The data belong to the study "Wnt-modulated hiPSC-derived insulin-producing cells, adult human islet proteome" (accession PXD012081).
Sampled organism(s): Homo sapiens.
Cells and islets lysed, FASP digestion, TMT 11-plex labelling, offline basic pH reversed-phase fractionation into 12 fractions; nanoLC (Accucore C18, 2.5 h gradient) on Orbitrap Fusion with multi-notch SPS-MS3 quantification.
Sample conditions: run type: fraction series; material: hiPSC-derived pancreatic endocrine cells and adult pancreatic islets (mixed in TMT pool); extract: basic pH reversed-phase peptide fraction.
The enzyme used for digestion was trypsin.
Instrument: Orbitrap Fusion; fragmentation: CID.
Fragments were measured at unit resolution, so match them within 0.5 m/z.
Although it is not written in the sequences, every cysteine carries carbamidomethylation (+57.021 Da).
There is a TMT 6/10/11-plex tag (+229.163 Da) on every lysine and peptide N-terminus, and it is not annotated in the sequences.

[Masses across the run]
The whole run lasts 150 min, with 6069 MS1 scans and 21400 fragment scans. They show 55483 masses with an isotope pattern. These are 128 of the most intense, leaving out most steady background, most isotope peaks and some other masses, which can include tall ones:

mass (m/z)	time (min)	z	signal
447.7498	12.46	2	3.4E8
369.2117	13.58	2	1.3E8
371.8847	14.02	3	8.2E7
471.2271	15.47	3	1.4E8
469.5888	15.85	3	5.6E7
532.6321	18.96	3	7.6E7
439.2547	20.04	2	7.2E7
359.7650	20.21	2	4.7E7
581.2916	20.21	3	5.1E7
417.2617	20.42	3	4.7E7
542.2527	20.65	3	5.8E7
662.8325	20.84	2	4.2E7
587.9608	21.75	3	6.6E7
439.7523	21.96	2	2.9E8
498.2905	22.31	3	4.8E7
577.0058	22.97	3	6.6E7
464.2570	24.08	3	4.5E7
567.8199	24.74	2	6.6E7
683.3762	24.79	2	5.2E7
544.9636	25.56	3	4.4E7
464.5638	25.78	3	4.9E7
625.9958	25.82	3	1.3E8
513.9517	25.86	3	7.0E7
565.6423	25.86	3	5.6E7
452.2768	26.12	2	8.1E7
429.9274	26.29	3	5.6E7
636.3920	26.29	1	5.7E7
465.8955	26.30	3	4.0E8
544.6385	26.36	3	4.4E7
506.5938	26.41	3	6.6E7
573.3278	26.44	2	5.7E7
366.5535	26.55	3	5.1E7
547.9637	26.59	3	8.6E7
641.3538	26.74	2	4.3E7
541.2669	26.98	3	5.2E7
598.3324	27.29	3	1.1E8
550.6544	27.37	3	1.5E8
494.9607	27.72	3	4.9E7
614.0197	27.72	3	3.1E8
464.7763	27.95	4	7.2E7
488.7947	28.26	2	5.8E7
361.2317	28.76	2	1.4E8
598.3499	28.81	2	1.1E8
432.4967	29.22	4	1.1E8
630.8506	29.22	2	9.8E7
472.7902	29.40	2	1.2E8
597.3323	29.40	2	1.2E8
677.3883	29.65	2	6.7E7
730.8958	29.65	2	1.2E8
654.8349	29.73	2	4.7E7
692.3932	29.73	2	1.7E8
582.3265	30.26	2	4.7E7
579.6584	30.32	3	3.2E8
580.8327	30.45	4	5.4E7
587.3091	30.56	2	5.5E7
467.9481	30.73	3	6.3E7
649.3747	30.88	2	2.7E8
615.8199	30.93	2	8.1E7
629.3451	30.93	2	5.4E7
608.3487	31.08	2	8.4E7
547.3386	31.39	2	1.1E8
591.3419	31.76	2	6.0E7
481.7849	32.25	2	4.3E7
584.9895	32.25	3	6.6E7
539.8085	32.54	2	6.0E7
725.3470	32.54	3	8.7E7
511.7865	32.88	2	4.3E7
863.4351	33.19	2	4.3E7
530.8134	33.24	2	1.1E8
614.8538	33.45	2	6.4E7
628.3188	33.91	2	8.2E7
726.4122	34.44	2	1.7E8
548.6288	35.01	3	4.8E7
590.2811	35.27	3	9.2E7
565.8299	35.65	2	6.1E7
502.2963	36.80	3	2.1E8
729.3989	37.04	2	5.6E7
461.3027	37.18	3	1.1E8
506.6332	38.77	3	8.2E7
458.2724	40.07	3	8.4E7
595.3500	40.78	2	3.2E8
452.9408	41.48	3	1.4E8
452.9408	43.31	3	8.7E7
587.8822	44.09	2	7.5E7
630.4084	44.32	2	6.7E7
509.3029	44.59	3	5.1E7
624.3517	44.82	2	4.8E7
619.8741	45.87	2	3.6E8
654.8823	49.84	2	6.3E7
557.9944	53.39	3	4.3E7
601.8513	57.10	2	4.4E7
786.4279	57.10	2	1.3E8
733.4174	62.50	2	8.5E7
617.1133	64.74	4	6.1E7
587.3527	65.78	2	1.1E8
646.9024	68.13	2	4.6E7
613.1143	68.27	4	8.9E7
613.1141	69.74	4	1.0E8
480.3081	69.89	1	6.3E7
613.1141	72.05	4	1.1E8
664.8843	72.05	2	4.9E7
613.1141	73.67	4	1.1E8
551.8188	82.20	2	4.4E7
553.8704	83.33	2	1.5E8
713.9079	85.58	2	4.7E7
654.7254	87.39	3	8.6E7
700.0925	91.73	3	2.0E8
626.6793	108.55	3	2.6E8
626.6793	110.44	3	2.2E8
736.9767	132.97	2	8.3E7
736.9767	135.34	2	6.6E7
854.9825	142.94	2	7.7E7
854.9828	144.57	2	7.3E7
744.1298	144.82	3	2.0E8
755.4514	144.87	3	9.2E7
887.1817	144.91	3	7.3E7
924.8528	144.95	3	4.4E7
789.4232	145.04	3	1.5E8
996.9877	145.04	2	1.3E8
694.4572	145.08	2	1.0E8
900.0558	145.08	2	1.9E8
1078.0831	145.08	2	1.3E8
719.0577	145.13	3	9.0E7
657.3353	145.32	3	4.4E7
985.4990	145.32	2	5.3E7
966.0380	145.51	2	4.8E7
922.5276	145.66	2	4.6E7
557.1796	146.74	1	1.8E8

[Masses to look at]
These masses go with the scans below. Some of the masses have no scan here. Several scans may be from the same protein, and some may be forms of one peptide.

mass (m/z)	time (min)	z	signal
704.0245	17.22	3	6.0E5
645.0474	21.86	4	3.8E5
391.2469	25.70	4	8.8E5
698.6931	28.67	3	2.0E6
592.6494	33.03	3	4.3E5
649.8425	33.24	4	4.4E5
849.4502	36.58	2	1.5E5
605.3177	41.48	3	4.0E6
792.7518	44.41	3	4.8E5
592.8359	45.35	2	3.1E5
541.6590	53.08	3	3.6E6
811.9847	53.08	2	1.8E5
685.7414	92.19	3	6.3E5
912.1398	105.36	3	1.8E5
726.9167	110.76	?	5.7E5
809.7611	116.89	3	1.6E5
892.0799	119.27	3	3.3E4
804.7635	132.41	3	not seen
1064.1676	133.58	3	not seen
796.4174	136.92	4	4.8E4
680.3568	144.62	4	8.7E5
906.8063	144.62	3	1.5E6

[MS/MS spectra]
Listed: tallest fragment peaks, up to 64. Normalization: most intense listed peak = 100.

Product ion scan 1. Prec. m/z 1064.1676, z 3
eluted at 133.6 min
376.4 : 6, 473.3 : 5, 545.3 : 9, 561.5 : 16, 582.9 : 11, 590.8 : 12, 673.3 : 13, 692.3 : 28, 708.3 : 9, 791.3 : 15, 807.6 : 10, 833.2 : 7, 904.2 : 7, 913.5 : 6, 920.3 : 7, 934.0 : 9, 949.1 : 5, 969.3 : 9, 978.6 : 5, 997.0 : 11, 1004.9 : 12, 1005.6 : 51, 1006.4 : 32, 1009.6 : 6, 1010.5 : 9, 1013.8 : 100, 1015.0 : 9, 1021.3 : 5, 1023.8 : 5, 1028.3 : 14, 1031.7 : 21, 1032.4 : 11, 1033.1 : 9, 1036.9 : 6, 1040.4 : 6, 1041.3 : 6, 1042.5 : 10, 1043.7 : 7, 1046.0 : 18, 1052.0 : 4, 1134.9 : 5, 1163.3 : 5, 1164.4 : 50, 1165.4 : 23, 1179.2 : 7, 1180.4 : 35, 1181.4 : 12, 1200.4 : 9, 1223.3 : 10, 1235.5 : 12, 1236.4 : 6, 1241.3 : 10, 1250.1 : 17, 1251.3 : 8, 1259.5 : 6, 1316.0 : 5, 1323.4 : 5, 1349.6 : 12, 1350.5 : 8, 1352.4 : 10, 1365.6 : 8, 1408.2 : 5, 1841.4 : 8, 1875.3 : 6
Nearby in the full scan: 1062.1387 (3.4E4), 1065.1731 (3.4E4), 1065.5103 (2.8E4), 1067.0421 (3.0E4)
Best match: DSLQCTCEEM[Oxidation]NDINAPYLVMGQK
ID confidence: confident, 99%
From: Secreted frizzled-related protein 2 (SFRP2, Q96HF1)
Peaks accounted for: 692.3 -> y4 | 791.3 -> y5 | 1164.4 -> y8 | 582.9 -> y8++ | 1235.5 -> y9 | 1349.6 -> y10 | 920.3 -> y14++ | 1259.5 -> y19++ | 1323.4 -> y20++ | 545.3 -> b3 | 673.3 -> b4 | 833.2 -> b5 | 1223.3 -> b8 | 1352.4 -> b9 | 807.6 -> b11++ | 1013.8 -> b15++ | 1200.4 -> b18++ | 1250.1 -> b19++ | 1408.2 -> b22++ | 969.3 -> b14-H2O++ | 1004.9 -> b15-H2O++ | 1134.9 -> b17-H2O++ | 1165.4 -> y8 M+1 | 1236.4 -> y9 M+1 | 1350.5 -> y10 M+1

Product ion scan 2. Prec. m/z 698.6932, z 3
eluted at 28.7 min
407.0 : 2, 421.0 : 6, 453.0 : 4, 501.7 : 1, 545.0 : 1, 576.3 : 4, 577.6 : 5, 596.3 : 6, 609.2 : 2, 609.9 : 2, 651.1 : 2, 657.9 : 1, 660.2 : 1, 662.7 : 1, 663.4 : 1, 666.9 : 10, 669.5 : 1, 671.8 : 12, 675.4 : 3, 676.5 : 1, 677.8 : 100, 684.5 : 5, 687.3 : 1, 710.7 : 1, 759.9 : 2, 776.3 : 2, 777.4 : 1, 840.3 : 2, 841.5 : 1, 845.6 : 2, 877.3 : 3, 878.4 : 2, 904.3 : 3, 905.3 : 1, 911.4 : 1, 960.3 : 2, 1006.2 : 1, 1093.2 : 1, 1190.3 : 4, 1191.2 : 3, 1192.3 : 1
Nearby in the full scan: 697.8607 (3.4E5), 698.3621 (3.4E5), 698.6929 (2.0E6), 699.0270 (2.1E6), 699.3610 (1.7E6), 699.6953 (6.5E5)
Best match: RM[Oxidation]TAAQPSETTVGNMVR
ID confidence: confident, 99%
From: Translation initiation factor eIF2B subunit beta (EIF2B2, P49770)
Peaks accounted for: 576.3 -> y5 | 675.4 -> y6 | 877.3 -> y8 | 1190.3 -> y11 | 904.3 -> b6 | 676.5 -> y6 M+1 | 878.4 -> y8 M+1 | 905.3 -> b6 M+1 | 1191.2 -> y11 M+1

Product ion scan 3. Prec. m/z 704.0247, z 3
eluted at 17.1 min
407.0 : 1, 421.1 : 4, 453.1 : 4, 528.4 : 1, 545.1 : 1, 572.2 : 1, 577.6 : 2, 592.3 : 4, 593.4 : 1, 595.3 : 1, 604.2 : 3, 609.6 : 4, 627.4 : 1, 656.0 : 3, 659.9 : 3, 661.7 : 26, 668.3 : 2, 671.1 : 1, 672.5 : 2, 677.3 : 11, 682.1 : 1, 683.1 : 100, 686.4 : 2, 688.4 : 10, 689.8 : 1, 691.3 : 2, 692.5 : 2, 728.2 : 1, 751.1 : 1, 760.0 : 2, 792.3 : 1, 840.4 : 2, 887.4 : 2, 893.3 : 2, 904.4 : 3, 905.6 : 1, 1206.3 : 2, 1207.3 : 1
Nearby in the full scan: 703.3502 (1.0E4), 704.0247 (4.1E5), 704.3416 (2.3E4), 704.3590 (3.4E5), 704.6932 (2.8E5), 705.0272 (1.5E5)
Best match: RM[Oxidation]TAAQPSETTVGNM[Oxidation]VR
ID confidence: fairly confident, 90%
From: Translation initiation factor eIF2B subunit beta (EIF2B2, P49770)
Peaks accounted for: 421.1 -> y3 | 592.3 -> y5 | 604.2 -> y11++ | 904.4 -> b6 | 609.6 -> b9++ | 659.9 -> b10++ | 760.0 -> b12++ | 688.4 -> b4-NH3 | 677.3 -> a4 | 593.4 -> y5 M+1

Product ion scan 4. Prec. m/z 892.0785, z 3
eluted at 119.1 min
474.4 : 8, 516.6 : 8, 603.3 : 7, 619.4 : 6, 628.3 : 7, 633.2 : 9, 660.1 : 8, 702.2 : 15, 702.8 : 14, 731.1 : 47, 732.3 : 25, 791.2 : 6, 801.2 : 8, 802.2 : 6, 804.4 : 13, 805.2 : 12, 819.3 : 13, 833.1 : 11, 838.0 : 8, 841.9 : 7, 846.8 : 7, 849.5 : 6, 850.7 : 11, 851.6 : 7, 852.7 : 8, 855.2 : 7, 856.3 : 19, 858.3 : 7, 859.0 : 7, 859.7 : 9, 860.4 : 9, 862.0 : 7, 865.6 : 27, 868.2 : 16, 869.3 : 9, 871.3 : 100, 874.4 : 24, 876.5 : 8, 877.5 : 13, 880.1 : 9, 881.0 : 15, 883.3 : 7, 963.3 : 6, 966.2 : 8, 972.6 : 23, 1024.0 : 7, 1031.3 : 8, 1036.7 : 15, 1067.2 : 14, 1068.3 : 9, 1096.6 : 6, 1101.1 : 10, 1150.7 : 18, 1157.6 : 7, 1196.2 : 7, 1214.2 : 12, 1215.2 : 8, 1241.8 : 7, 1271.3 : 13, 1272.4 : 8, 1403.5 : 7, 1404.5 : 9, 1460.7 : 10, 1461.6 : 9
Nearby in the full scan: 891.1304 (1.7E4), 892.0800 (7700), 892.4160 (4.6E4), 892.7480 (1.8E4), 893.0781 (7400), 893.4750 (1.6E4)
Best match: DCQVSFTFGPCDYHQEVSLR
ID confidence: confident, 99%
From: BTB/POZ domain-containing protein KCTD6 (KCTD6, Q8NC69)
Peaks accounted for: 603.3 -> y5 | 731.1 -> y6 | 868.2 -> y7 | 1031.3 -> y8 | 1403.5 -> y11 | 702.2 -> y11++ | 1460.7 -> y12 | 804.4 -> y13++ | 633.2 -> b3 | 819.3 -> b5 | 966.2 -> b6 | 1067.2 -> b7 | 1214.2 -> b8 | 1271.3 -> b9 | 972.6 -> b14++ | 1036.7 -> b15++ | 1101.1 -> b16++ | 1150.7 -> b17++ | 801.2 -> b5-H2O | 791.2 -> a5 | 869.3 -> y7 M+1 | 1068.3 -> b7 M+1 | 1215.2 -> b8 M+1 | 1272.4 -> b9 M+1 | 1461.6 -> y12 M+1

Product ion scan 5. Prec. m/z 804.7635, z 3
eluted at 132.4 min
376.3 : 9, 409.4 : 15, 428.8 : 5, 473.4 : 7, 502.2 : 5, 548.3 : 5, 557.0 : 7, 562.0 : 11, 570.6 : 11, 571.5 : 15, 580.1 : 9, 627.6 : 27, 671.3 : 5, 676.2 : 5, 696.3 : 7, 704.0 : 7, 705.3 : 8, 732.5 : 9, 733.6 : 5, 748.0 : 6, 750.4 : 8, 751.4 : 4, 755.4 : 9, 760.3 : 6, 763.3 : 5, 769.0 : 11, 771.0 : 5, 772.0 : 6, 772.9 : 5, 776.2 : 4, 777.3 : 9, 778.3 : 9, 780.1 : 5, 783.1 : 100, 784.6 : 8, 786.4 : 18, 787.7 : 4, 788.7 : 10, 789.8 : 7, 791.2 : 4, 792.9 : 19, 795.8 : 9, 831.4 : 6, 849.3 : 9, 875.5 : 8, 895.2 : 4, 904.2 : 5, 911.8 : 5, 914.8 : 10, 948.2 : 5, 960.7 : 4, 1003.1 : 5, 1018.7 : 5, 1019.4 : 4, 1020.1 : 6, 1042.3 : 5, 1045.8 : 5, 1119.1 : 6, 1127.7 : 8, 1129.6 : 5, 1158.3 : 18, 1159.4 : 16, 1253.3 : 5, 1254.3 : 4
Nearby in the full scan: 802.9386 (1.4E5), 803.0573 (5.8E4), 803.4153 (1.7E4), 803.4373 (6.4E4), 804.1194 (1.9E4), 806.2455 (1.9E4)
Best match: GMEEEPTHLPLVVCVDK selected as M+1
ID confidence: confident, 99%
From: ATP-binding cassette sub-family A member 2 (ABCA2, Q9BZC7)
Peaks accounted for: 376.3 -> y1 | 750.4 -> y4 | 849.3 -> y5 | 1158.3 -> y8 | 580.1 -> y8++ | 705.3 -> y10++ | 755.4 -> y11++ | 676.2 -> b4 | 570.6 -> b8++ | 732.5 -> b11++ | 777.3 -> a5 | 627.6 -> b9++ or y9-H2O++ | 751.4 -> y4 M+1 | 1159.4 -> y8 M+1

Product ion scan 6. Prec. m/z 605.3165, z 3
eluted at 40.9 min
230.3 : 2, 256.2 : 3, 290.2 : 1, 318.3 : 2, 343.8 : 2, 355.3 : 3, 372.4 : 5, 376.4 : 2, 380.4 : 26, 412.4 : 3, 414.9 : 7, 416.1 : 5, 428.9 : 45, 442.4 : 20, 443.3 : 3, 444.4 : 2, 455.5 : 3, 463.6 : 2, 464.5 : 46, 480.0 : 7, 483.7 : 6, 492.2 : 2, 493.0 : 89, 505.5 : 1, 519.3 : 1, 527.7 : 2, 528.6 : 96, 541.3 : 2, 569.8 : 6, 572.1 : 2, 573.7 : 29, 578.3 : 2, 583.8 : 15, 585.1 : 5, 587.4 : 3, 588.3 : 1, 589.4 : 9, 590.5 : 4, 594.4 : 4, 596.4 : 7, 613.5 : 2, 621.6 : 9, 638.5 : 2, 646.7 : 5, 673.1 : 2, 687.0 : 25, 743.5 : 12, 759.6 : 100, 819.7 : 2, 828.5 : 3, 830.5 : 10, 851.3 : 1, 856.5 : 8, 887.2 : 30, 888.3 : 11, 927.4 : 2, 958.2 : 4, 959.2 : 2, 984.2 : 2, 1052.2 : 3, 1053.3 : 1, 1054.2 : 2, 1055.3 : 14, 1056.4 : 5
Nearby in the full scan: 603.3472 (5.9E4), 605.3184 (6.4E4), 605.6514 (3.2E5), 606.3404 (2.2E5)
Best match: GSAGAP[Oxidation]GIAGAP[Oxidation]GFP[Oxidation]GPR
ID confidence: leaning, 70%
From: Collagen alpha-1(II) chain (COL2A1, P02458), if the peptide is right
Peaks accounted for: 442.4 -> y4 | 589.4 -> y5 | 759.6 -> y7 | 380.4 -> y7++ | 830.5 -> y8 | 480.0 -> y10++ | 621.6 -> y13++ | 856.5 -> b8 | 428.9 -> b8++ | 927.4 -> b9 | 464.5 -> b9++ | 493.0 -> b10++ | 528.6 -> b11++ | 585.1 -> b12++ | 687.0 -> b14++ | 743.5 -> b7 or b15++ | 443.3 -> y4 M+1 | 590.5 -> y5 M+1

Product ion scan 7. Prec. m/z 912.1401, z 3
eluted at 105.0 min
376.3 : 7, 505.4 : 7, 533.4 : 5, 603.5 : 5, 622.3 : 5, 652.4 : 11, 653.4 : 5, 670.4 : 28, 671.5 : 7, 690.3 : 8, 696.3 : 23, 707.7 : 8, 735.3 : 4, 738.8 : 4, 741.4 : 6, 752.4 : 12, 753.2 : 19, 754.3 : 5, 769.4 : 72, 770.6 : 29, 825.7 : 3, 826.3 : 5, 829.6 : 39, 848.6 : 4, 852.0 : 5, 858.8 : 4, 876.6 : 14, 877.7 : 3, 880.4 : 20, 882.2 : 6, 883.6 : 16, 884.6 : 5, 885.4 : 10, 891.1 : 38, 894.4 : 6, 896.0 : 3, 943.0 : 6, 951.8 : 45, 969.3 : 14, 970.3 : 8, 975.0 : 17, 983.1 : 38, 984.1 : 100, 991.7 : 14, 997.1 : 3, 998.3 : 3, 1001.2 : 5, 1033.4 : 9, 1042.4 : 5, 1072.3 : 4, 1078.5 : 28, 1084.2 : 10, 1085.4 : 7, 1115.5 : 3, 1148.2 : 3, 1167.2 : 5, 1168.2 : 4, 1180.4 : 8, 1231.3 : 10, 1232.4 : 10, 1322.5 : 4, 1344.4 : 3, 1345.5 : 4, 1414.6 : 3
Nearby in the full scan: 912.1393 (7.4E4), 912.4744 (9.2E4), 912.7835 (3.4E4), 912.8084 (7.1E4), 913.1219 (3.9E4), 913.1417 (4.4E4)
Best match: TTTHVPPELGQIM[Oxidation]DSETFEK
ID confidence: confident, 99%
From: CAAX prenyl protease 1 homolog (ZMPSTE24, O75844)
Peaks accounted for: 652.4 -> y3 | 753.2 -> y4 | 882.2 -> y5 | 969.3 -> y6 | 1084.2 -> y7 | 1231.3 -> y8 | 1344.4 -> y9 | 670.4 -> b4 | 769.4 -> b5 | 696.3 -> b11++ | 752.4 -> b12++ | 825.7 -> b13++ | 883.6 -> b14++ | 991.7 -> b16++ | 1115.5 -> b18++ | 735.3 -> y4-H2O | 983.1 -> y15++ or b16-NH3++ | 653.4 -> y3 M+1 | 671.5 -> b4 M+1 | 754.3 -> y4 M+1 | 970.3 -> y6 M+1 | 1085.4 -> y7 M+1 | 1232.4 -> y8 M+1

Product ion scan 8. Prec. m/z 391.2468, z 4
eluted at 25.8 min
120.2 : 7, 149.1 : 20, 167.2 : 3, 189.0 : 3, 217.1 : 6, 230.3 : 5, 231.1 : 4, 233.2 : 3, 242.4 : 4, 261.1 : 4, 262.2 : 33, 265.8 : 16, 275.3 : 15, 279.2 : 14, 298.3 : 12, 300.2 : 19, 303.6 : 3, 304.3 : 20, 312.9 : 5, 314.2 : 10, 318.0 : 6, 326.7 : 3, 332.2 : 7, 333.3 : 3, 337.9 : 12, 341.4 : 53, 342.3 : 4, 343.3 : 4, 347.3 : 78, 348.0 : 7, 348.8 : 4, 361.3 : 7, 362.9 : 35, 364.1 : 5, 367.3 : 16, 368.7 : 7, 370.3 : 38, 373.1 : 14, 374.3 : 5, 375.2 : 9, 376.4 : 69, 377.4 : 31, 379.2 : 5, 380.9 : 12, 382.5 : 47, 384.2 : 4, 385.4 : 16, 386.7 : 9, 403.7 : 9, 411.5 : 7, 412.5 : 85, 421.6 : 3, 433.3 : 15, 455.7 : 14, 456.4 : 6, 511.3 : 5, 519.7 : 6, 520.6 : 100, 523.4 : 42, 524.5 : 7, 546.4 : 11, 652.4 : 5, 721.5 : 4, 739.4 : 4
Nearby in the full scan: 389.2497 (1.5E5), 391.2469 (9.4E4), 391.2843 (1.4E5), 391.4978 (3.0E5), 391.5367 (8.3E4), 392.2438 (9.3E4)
Best match: HKVSEFK
ID confidence: confident, 99%
From: Splicing factor 3A subunit 1 (SF3A1, Q15459)
Peaks accounted for: 376.4 -> y1 | 523.4 -> y2 | 262.2 -> y2++ | 652.4 -> y3 | 739.4 -> y4 | 370.3 -> y4++ | 367.3 -> b1 | 362.9 -> b2++ | 412.5 -> b3++ | 455.7 -> b4++ | 304.3 -> b4+++ | 520.6 -> b5++ | 347.3 -> b5+++ | 120.2 -> immonium F | 524.5 -> y2 M+1

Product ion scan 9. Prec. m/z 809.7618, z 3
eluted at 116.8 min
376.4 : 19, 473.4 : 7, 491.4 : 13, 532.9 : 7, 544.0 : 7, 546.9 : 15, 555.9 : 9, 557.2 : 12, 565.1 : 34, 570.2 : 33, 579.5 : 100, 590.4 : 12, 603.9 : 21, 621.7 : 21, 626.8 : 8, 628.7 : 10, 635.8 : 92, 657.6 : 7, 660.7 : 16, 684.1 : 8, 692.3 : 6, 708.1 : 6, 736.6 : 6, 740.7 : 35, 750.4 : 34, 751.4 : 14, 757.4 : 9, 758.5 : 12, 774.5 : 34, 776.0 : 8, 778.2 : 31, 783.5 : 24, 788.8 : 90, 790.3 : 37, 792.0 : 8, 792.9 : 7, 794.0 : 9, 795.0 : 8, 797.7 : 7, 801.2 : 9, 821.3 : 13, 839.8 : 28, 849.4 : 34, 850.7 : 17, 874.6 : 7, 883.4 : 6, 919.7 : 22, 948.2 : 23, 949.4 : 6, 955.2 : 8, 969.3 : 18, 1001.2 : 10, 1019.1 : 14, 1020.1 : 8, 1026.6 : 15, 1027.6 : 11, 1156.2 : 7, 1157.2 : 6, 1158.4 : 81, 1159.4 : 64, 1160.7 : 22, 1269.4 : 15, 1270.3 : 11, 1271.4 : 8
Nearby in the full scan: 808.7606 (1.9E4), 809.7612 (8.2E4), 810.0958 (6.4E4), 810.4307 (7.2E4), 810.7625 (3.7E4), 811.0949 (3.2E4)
Best match: GM[Oxidation]EEEPTHLPLVVCVDK
ID confidence: confident, 99%
From: ATP-binding cassette sub-family A member 2 (ABCA2, Q9BZC7)
Peaks accounted for: 376.4 -> y1 | 491.4 -> y2 | 590.4 -> y3 | 750.4 -> y4 | 849.4 -> y5 | 692.3 -> b4 | 821.3 -> b5 | 635.8 -> b9++ | 684.1 -> b10++ | 740.7 -> b11++ | 790.3 -> b12++ | 839.8 -> b13++ | 919.7 -> b14++ | 969.3 -> b15++ | 1026.6 -> b16++ | 473.4 -> y2-H2O | 751.4 -> y4 M+1

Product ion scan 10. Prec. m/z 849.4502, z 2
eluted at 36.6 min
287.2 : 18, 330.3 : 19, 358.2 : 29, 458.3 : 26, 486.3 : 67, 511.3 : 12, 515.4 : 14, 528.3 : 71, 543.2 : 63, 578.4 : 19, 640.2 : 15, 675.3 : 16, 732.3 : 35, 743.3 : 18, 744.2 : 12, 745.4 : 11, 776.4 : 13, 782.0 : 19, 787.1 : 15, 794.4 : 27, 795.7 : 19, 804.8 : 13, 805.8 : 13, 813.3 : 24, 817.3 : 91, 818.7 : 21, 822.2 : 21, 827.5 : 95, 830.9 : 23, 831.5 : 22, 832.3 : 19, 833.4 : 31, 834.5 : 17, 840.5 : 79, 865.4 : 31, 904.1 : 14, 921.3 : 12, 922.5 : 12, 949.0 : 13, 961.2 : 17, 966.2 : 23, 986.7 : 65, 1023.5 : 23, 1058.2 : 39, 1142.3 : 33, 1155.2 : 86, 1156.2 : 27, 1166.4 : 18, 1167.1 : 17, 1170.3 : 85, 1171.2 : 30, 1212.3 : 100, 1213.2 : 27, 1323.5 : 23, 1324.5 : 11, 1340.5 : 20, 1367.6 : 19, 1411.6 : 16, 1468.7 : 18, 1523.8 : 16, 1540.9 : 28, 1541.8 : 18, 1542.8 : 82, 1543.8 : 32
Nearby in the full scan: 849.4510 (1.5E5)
Best match: GAQGPPGATGFPGAAGR
ID confidence: confident, 99%
From: Collagen alpha-1(II) chain (COL2A1, P02458)
Peaks accounted for: 528.3 -> y6 | 675.3 -> y7 | 732.3 -> y8 | 833.4 -> y9 | 961.2 -> y11 | 1058.2 -> y12 | 578.4 -> y13++ | 1212.3 -> y14 | 1340.5 -> y15 | 1411.6 -> y16 | 287.2 -> b1 | 358.2 -> b2 | 486.3 -> b3 | 543.2 -> b4 | 640.2 -> b5 | 794.4 -> b7 | 865.4 -> b8 | 1023.5 -> b10 | 1523.8 -> b16 | 1323.5 -> y15-NH3 | 776.4 -> b7-H2O | 330.3 -> a2 | 458.3 -> a3 | 515.4 -> a4 | 840.5 -> precursor-H2O++ | 834.5 -> y9 M+1 | 1213.2 -> y14 M+1 | 1324.5 -> y15-NH3 M+1

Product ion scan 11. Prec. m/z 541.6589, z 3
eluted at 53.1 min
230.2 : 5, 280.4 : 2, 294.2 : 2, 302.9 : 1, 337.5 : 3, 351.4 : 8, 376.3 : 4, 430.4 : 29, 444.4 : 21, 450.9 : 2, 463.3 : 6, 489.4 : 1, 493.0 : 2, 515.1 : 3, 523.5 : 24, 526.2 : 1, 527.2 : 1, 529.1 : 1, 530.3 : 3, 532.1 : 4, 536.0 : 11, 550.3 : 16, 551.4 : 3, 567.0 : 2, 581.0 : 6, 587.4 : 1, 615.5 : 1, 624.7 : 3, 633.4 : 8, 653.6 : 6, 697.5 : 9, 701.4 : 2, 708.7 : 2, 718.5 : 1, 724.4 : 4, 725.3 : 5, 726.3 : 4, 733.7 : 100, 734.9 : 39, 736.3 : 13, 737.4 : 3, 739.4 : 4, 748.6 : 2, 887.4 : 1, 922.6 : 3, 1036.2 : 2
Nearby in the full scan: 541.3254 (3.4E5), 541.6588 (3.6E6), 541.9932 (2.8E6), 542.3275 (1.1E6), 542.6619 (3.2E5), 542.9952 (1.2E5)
Best match: KNWWSSK
ID confidence: confident, 99%
From: Collagen alpha-1(II) chain (COL2A1, P02458)
Peaks accounted for: 376.3 -> y1 | 463.3 -> y2 | 550.3 -> y3 | 736.3 -> y4 | 922.6 -> y5 | 294.2 -> b1++ | 351.4 -> b2++ | 444.4 -> b3++ | 581.0 -> b5++ | 536.0 -> precursor-H2O+++ | 551.4 -> y3 M+1 | 737.4 -> y4 M+1

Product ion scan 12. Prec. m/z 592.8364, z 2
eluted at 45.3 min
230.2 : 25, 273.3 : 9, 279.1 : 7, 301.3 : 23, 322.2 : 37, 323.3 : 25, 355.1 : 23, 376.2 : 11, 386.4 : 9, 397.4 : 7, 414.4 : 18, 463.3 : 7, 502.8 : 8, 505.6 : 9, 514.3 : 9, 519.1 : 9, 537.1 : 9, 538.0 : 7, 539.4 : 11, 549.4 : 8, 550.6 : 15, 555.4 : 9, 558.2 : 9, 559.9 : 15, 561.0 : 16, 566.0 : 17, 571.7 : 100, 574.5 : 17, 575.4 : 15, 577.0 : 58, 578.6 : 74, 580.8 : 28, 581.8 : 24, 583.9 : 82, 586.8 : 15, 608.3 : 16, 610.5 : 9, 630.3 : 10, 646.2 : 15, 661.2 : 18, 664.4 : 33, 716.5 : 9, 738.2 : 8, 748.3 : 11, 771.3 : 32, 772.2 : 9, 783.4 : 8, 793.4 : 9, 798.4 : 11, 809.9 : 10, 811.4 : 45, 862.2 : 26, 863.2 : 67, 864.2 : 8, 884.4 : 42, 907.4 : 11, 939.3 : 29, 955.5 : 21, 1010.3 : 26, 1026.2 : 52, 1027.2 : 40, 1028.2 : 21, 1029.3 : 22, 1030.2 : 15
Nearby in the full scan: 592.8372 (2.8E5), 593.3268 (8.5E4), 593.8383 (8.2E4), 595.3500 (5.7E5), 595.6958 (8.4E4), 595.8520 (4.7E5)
Best match: ALYSFQAR
ID confidence: confident, 99%
From: Nostrin (NOSTRIN, Q8IVI9)
Peaks accounted for: 608.3 -> y5 | 771.3 -> y6 | 884.4 -> y7 | 301.3 -> b1 | 414.4 -> b2 | 577.0 -> b3 | 664.4 -> b4 | 811.4 -> b5 | 939.3 -> b6 | 1010.3 -> b7 | 646.2 -> b4-H2O | 793.4 -> b5-H2O | 273.3 -> a1 | 783.4 -> a5 | 386.4 -> y6++ or a2 | 583.9 -> precursor-H2O++ | 772.2 -> y6 M+1

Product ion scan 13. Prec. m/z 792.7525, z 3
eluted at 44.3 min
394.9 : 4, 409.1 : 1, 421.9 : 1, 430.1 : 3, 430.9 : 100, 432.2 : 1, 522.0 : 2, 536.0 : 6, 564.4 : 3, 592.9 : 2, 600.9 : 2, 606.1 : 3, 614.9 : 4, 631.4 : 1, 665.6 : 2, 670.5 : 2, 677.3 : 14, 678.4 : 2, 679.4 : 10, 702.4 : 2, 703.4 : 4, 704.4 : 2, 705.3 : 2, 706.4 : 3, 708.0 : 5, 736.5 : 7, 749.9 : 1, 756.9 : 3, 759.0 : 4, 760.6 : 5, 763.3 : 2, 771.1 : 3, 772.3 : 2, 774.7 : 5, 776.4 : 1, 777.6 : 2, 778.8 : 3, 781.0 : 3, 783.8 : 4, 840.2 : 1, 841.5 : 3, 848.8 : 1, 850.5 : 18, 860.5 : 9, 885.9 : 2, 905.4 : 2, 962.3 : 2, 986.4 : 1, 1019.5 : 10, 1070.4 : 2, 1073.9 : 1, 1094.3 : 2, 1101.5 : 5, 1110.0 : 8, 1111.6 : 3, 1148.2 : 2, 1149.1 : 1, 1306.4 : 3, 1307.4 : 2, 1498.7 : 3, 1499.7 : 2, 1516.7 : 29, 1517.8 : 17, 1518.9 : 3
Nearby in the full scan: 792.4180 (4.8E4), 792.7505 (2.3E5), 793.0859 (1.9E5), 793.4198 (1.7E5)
Best match: TKGDPLGTEGGLDASNTER
ID confidence: confident, 99%
From: Receptor-type tyrosine-protein phosphatase eta (PTPRJ, Q12913)
Peaks accounted for: 677.3 -> y6 | 1019.5 -> y10 | 1516.7 -> y15 | 759.0 -> y15++ | 860.5 -> b4 | 430.9 -> b4++ | 536.0 -> b6++ | 564.4 -> b7++ | 614.9 -> b8++ | 679.4 -> b9++ | 708.0 -> b10++ | 736.5 -> b11++ | 850.5 -> b13++ | 885.9 -> b14++ | 1101.5 -> b18++ | 1498.7 -> y15-H2O | 841.5 -> b13-H2O++ | 678.4 -> y6 M+1 | 1517.8 -> y15 M+1

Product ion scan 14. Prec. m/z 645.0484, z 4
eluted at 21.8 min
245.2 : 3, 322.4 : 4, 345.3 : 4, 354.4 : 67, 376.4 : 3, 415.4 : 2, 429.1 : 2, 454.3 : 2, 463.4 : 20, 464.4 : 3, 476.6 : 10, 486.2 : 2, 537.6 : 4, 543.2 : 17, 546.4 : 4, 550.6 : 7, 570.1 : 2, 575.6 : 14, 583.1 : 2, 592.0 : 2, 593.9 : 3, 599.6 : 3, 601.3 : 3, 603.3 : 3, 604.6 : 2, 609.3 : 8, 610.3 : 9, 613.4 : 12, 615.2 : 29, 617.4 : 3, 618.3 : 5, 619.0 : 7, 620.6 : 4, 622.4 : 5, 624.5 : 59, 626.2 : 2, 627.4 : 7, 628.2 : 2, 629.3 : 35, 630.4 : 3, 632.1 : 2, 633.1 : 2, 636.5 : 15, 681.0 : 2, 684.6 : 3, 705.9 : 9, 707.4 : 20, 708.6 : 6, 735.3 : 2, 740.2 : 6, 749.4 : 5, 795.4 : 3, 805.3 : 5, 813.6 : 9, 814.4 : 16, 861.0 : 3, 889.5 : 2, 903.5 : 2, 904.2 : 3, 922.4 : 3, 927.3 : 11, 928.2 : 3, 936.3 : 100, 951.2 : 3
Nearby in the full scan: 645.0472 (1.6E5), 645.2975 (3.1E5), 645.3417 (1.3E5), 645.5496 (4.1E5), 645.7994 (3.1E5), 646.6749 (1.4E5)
Best match: SHENCNQNM[Oxidation]HEPFPM[Oxidation]SK
ID confidence: confident, 99%
From: Serine/threonine-protein kinase 3 (STK3, Q13188)
Peaks accounted for: 376.4 -> y1 | 463.4 -> y2 | 610.3 -> y3 | 707.4 -> y4 | 354.4 -> y4++ | 476.6 -> y6++ | 609.3 -> y8++ | 861.0 -> y12++ | 454.3 -> b2 | 543.2 -> b11+++ | 575.6 -> b12+++ | 936.3 -> b13++ | 624.5 -> b13+++ | 705.9 -> b15+++ | 927.3 -> b13-NH3++ or b13-H2O++ | 464.4 -> y2 M+1 | 708.6 -> y4 M+1

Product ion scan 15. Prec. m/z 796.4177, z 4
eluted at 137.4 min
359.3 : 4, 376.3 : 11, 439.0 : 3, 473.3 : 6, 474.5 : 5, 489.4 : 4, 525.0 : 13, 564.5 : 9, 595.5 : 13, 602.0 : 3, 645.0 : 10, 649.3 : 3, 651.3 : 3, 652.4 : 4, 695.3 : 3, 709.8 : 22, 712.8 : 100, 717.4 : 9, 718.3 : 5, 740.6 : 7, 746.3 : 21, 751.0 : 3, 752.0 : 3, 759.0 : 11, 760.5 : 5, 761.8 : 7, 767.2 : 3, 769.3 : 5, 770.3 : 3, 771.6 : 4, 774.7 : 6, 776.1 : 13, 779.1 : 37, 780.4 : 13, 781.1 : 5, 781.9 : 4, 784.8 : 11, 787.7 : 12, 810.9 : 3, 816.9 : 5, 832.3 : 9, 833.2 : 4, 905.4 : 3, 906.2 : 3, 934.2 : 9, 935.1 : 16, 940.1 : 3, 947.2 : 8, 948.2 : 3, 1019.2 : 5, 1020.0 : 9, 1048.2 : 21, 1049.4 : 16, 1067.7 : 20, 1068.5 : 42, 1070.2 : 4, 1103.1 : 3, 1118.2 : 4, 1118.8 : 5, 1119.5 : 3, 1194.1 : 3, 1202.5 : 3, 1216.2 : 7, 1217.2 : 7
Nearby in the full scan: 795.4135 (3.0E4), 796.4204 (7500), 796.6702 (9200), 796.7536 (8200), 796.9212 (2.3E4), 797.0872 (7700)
Best match: EEYQPATPGLGM[Oxidation]FVEVKDPEDK
ID confidence: confident, 99%
From: Transmembrane emp24 domain-containing protein 9 (TMED9, Q9BVK6)
Peaks accounted for: 376.3 -> y1 | 717.4 -> y4 | 832.3 -> y5 | 595.5 -> y6++ | 645.0 -> y7++ | 759.0 -> y9++ | 934.2 -> y12++ | 1020.0 -> y14++ | 1068.5 -> y15++ | 712.8 -> y15+++ | 746.3 -> y16+++ | 651.3 -> b3 | 779.1 -> b4 | 947.2 -> b6 | 1048.2 -> b7 | 718.3 -> y4 M+1 | 833.2 -> y5 M+1 | 948.2 -> b6 M+1

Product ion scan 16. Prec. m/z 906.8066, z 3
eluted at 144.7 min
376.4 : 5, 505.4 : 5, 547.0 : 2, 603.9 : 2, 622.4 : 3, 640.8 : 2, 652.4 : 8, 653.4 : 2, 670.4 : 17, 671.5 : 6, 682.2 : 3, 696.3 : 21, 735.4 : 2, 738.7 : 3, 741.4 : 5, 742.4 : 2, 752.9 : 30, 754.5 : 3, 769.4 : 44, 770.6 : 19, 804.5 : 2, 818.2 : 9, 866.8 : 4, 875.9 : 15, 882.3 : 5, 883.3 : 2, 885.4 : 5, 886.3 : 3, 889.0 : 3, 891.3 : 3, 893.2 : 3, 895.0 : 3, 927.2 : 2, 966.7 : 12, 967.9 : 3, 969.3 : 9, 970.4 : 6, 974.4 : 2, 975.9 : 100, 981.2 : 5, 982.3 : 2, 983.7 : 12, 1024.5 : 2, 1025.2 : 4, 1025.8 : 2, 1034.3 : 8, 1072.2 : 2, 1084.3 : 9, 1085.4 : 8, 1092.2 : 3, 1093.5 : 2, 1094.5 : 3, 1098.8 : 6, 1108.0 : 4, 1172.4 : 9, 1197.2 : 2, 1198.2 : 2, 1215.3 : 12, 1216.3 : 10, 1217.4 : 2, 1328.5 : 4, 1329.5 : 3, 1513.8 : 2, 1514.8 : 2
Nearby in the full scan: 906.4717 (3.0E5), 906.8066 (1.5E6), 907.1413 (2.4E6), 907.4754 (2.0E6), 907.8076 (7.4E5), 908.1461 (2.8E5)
Compared with scan 7, this peptide measures about 16.00 Da lighter. The peaks in common include that scan's b4, b5, b11++, y5, y6 and y7. Moved by the same mass, divided by the ion's charge: scan 7's b14++ to 875.9, b16++ to 983.7, y8 to 1215.3, y9 to 1328.5.
Best match: TTTHVPPELGQIMDSETFEK
ID confidence: confident, 99%
From: CAAX prenyl protease 1 homolog (ZMPSTE24, O75844)
Peaks accounted for: 882.3 -> y5 | 969.3 -> y6 | 1084.3 -> y7 | 1215.3 -> y8 | 1328.5 -> y9 | 1513.8 -> y11 | 927.2 -> y14++ | 975.9 -> y15++ | 1093.5 -> y17++ | 670.4 -> b4 | 769.4 -> b5 | 696.3 -> b11++ | 818.2 -> b13++ | 875.9 -> b14++ | 983.7 -> b16++ | 1034.3 -> b17++ | 1172.4 -> b19++ | 735.4 -> y4-H2O | 966.7 -> y15-H2O++ or y15-NH3++ | 671.5 -> b4 M+1 | 883.3 -> y5 M+1 | 970.4 -> y6 M+1 | 1085.4 -> y7 M+1 | 1216.3 -> y8 M+1 | 1329.5 -> y9 M+1 | 1514.8 -> y11 M+1

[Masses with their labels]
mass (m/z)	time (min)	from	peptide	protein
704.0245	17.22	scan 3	RM[Oxidation]TAAQPSETTVGNM[Oxidation]VR	EIF2B2
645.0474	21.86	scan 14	SHENCNQNM[Oxidation]HEPFPM[Oxidation]SK	STK3
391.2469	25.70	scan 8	HKVSEFK	SF3A1
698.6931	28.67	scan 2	RM[Oxidation]TAAQPSETTVGNMVR	EIF2B2
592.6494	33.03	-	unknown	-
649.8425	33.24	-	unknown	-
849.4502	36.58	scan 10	GAQGPPGATGFPGAAGR	COL2A1
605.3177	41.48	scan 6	GSAGAP[Oxidation]GIAGAP[Oxidation]GFP[Oxidation]GPR (uncertain)	COL2A1, if the peptide is right
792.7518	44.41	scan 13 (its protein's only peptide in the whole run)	TKGDPLGTEGGLDASNTER	PTPRJ (rests on one peptide)
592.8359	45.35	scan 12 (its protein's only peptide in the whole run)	ALYSFQAR	NOSTRIN (rests on one peptide)
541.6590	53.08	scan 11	KNWWSSK	COL2A1
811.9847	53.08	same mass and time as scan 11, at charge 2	KNWWSSK	COL2A1
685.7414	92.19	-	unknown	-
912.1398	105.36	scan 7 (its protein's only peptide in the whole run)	TTTHVPPELGQIM[Oxidation]DSETFEK	ZMPSTE24 (rests on one peptide)
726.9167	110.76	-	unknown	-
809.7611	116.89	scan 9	GM[Oxidation]EEEPTHLPLVVCVDK	ABCA2
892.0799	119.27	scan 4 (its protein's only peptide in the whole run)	DCQVSFTFGPCDYHQEVSLR	KCTD6 (rests on one peptide)
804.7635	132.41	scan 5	GMEEEPTHLPLVVCVDK selected as M+1	ABCA2
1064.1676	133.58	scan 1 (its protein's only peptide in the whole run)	DSLQCTCEEM[Oxidation]NDINAPYLVMGQK	SFRP2 (rests on one peptide)
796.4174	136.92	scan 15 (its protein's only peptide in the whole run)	EEYQPATPGLGM[Oxidation]FVEVKDPEDK	TMED9 (rests on one peptide)
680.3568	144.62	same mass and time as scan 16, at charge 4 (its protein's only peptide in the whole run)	TTTHVPPELGQIMDSETFEK	ZMPSTE24 (rests on one peptide)
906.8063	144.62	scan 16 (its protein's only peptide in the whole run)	TTTHVPPELGQIMDSETFEK	ZMPSTE24 (rests on one peptide)

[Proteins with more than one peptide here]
- Scans 10 and 11: 2 peptides of Collagen alpha-1(II) chain (COL2A1, P02458). These scans cover residues 888-904 and 1334-1340 of its 1487 residues. Scan 6 may belong here too.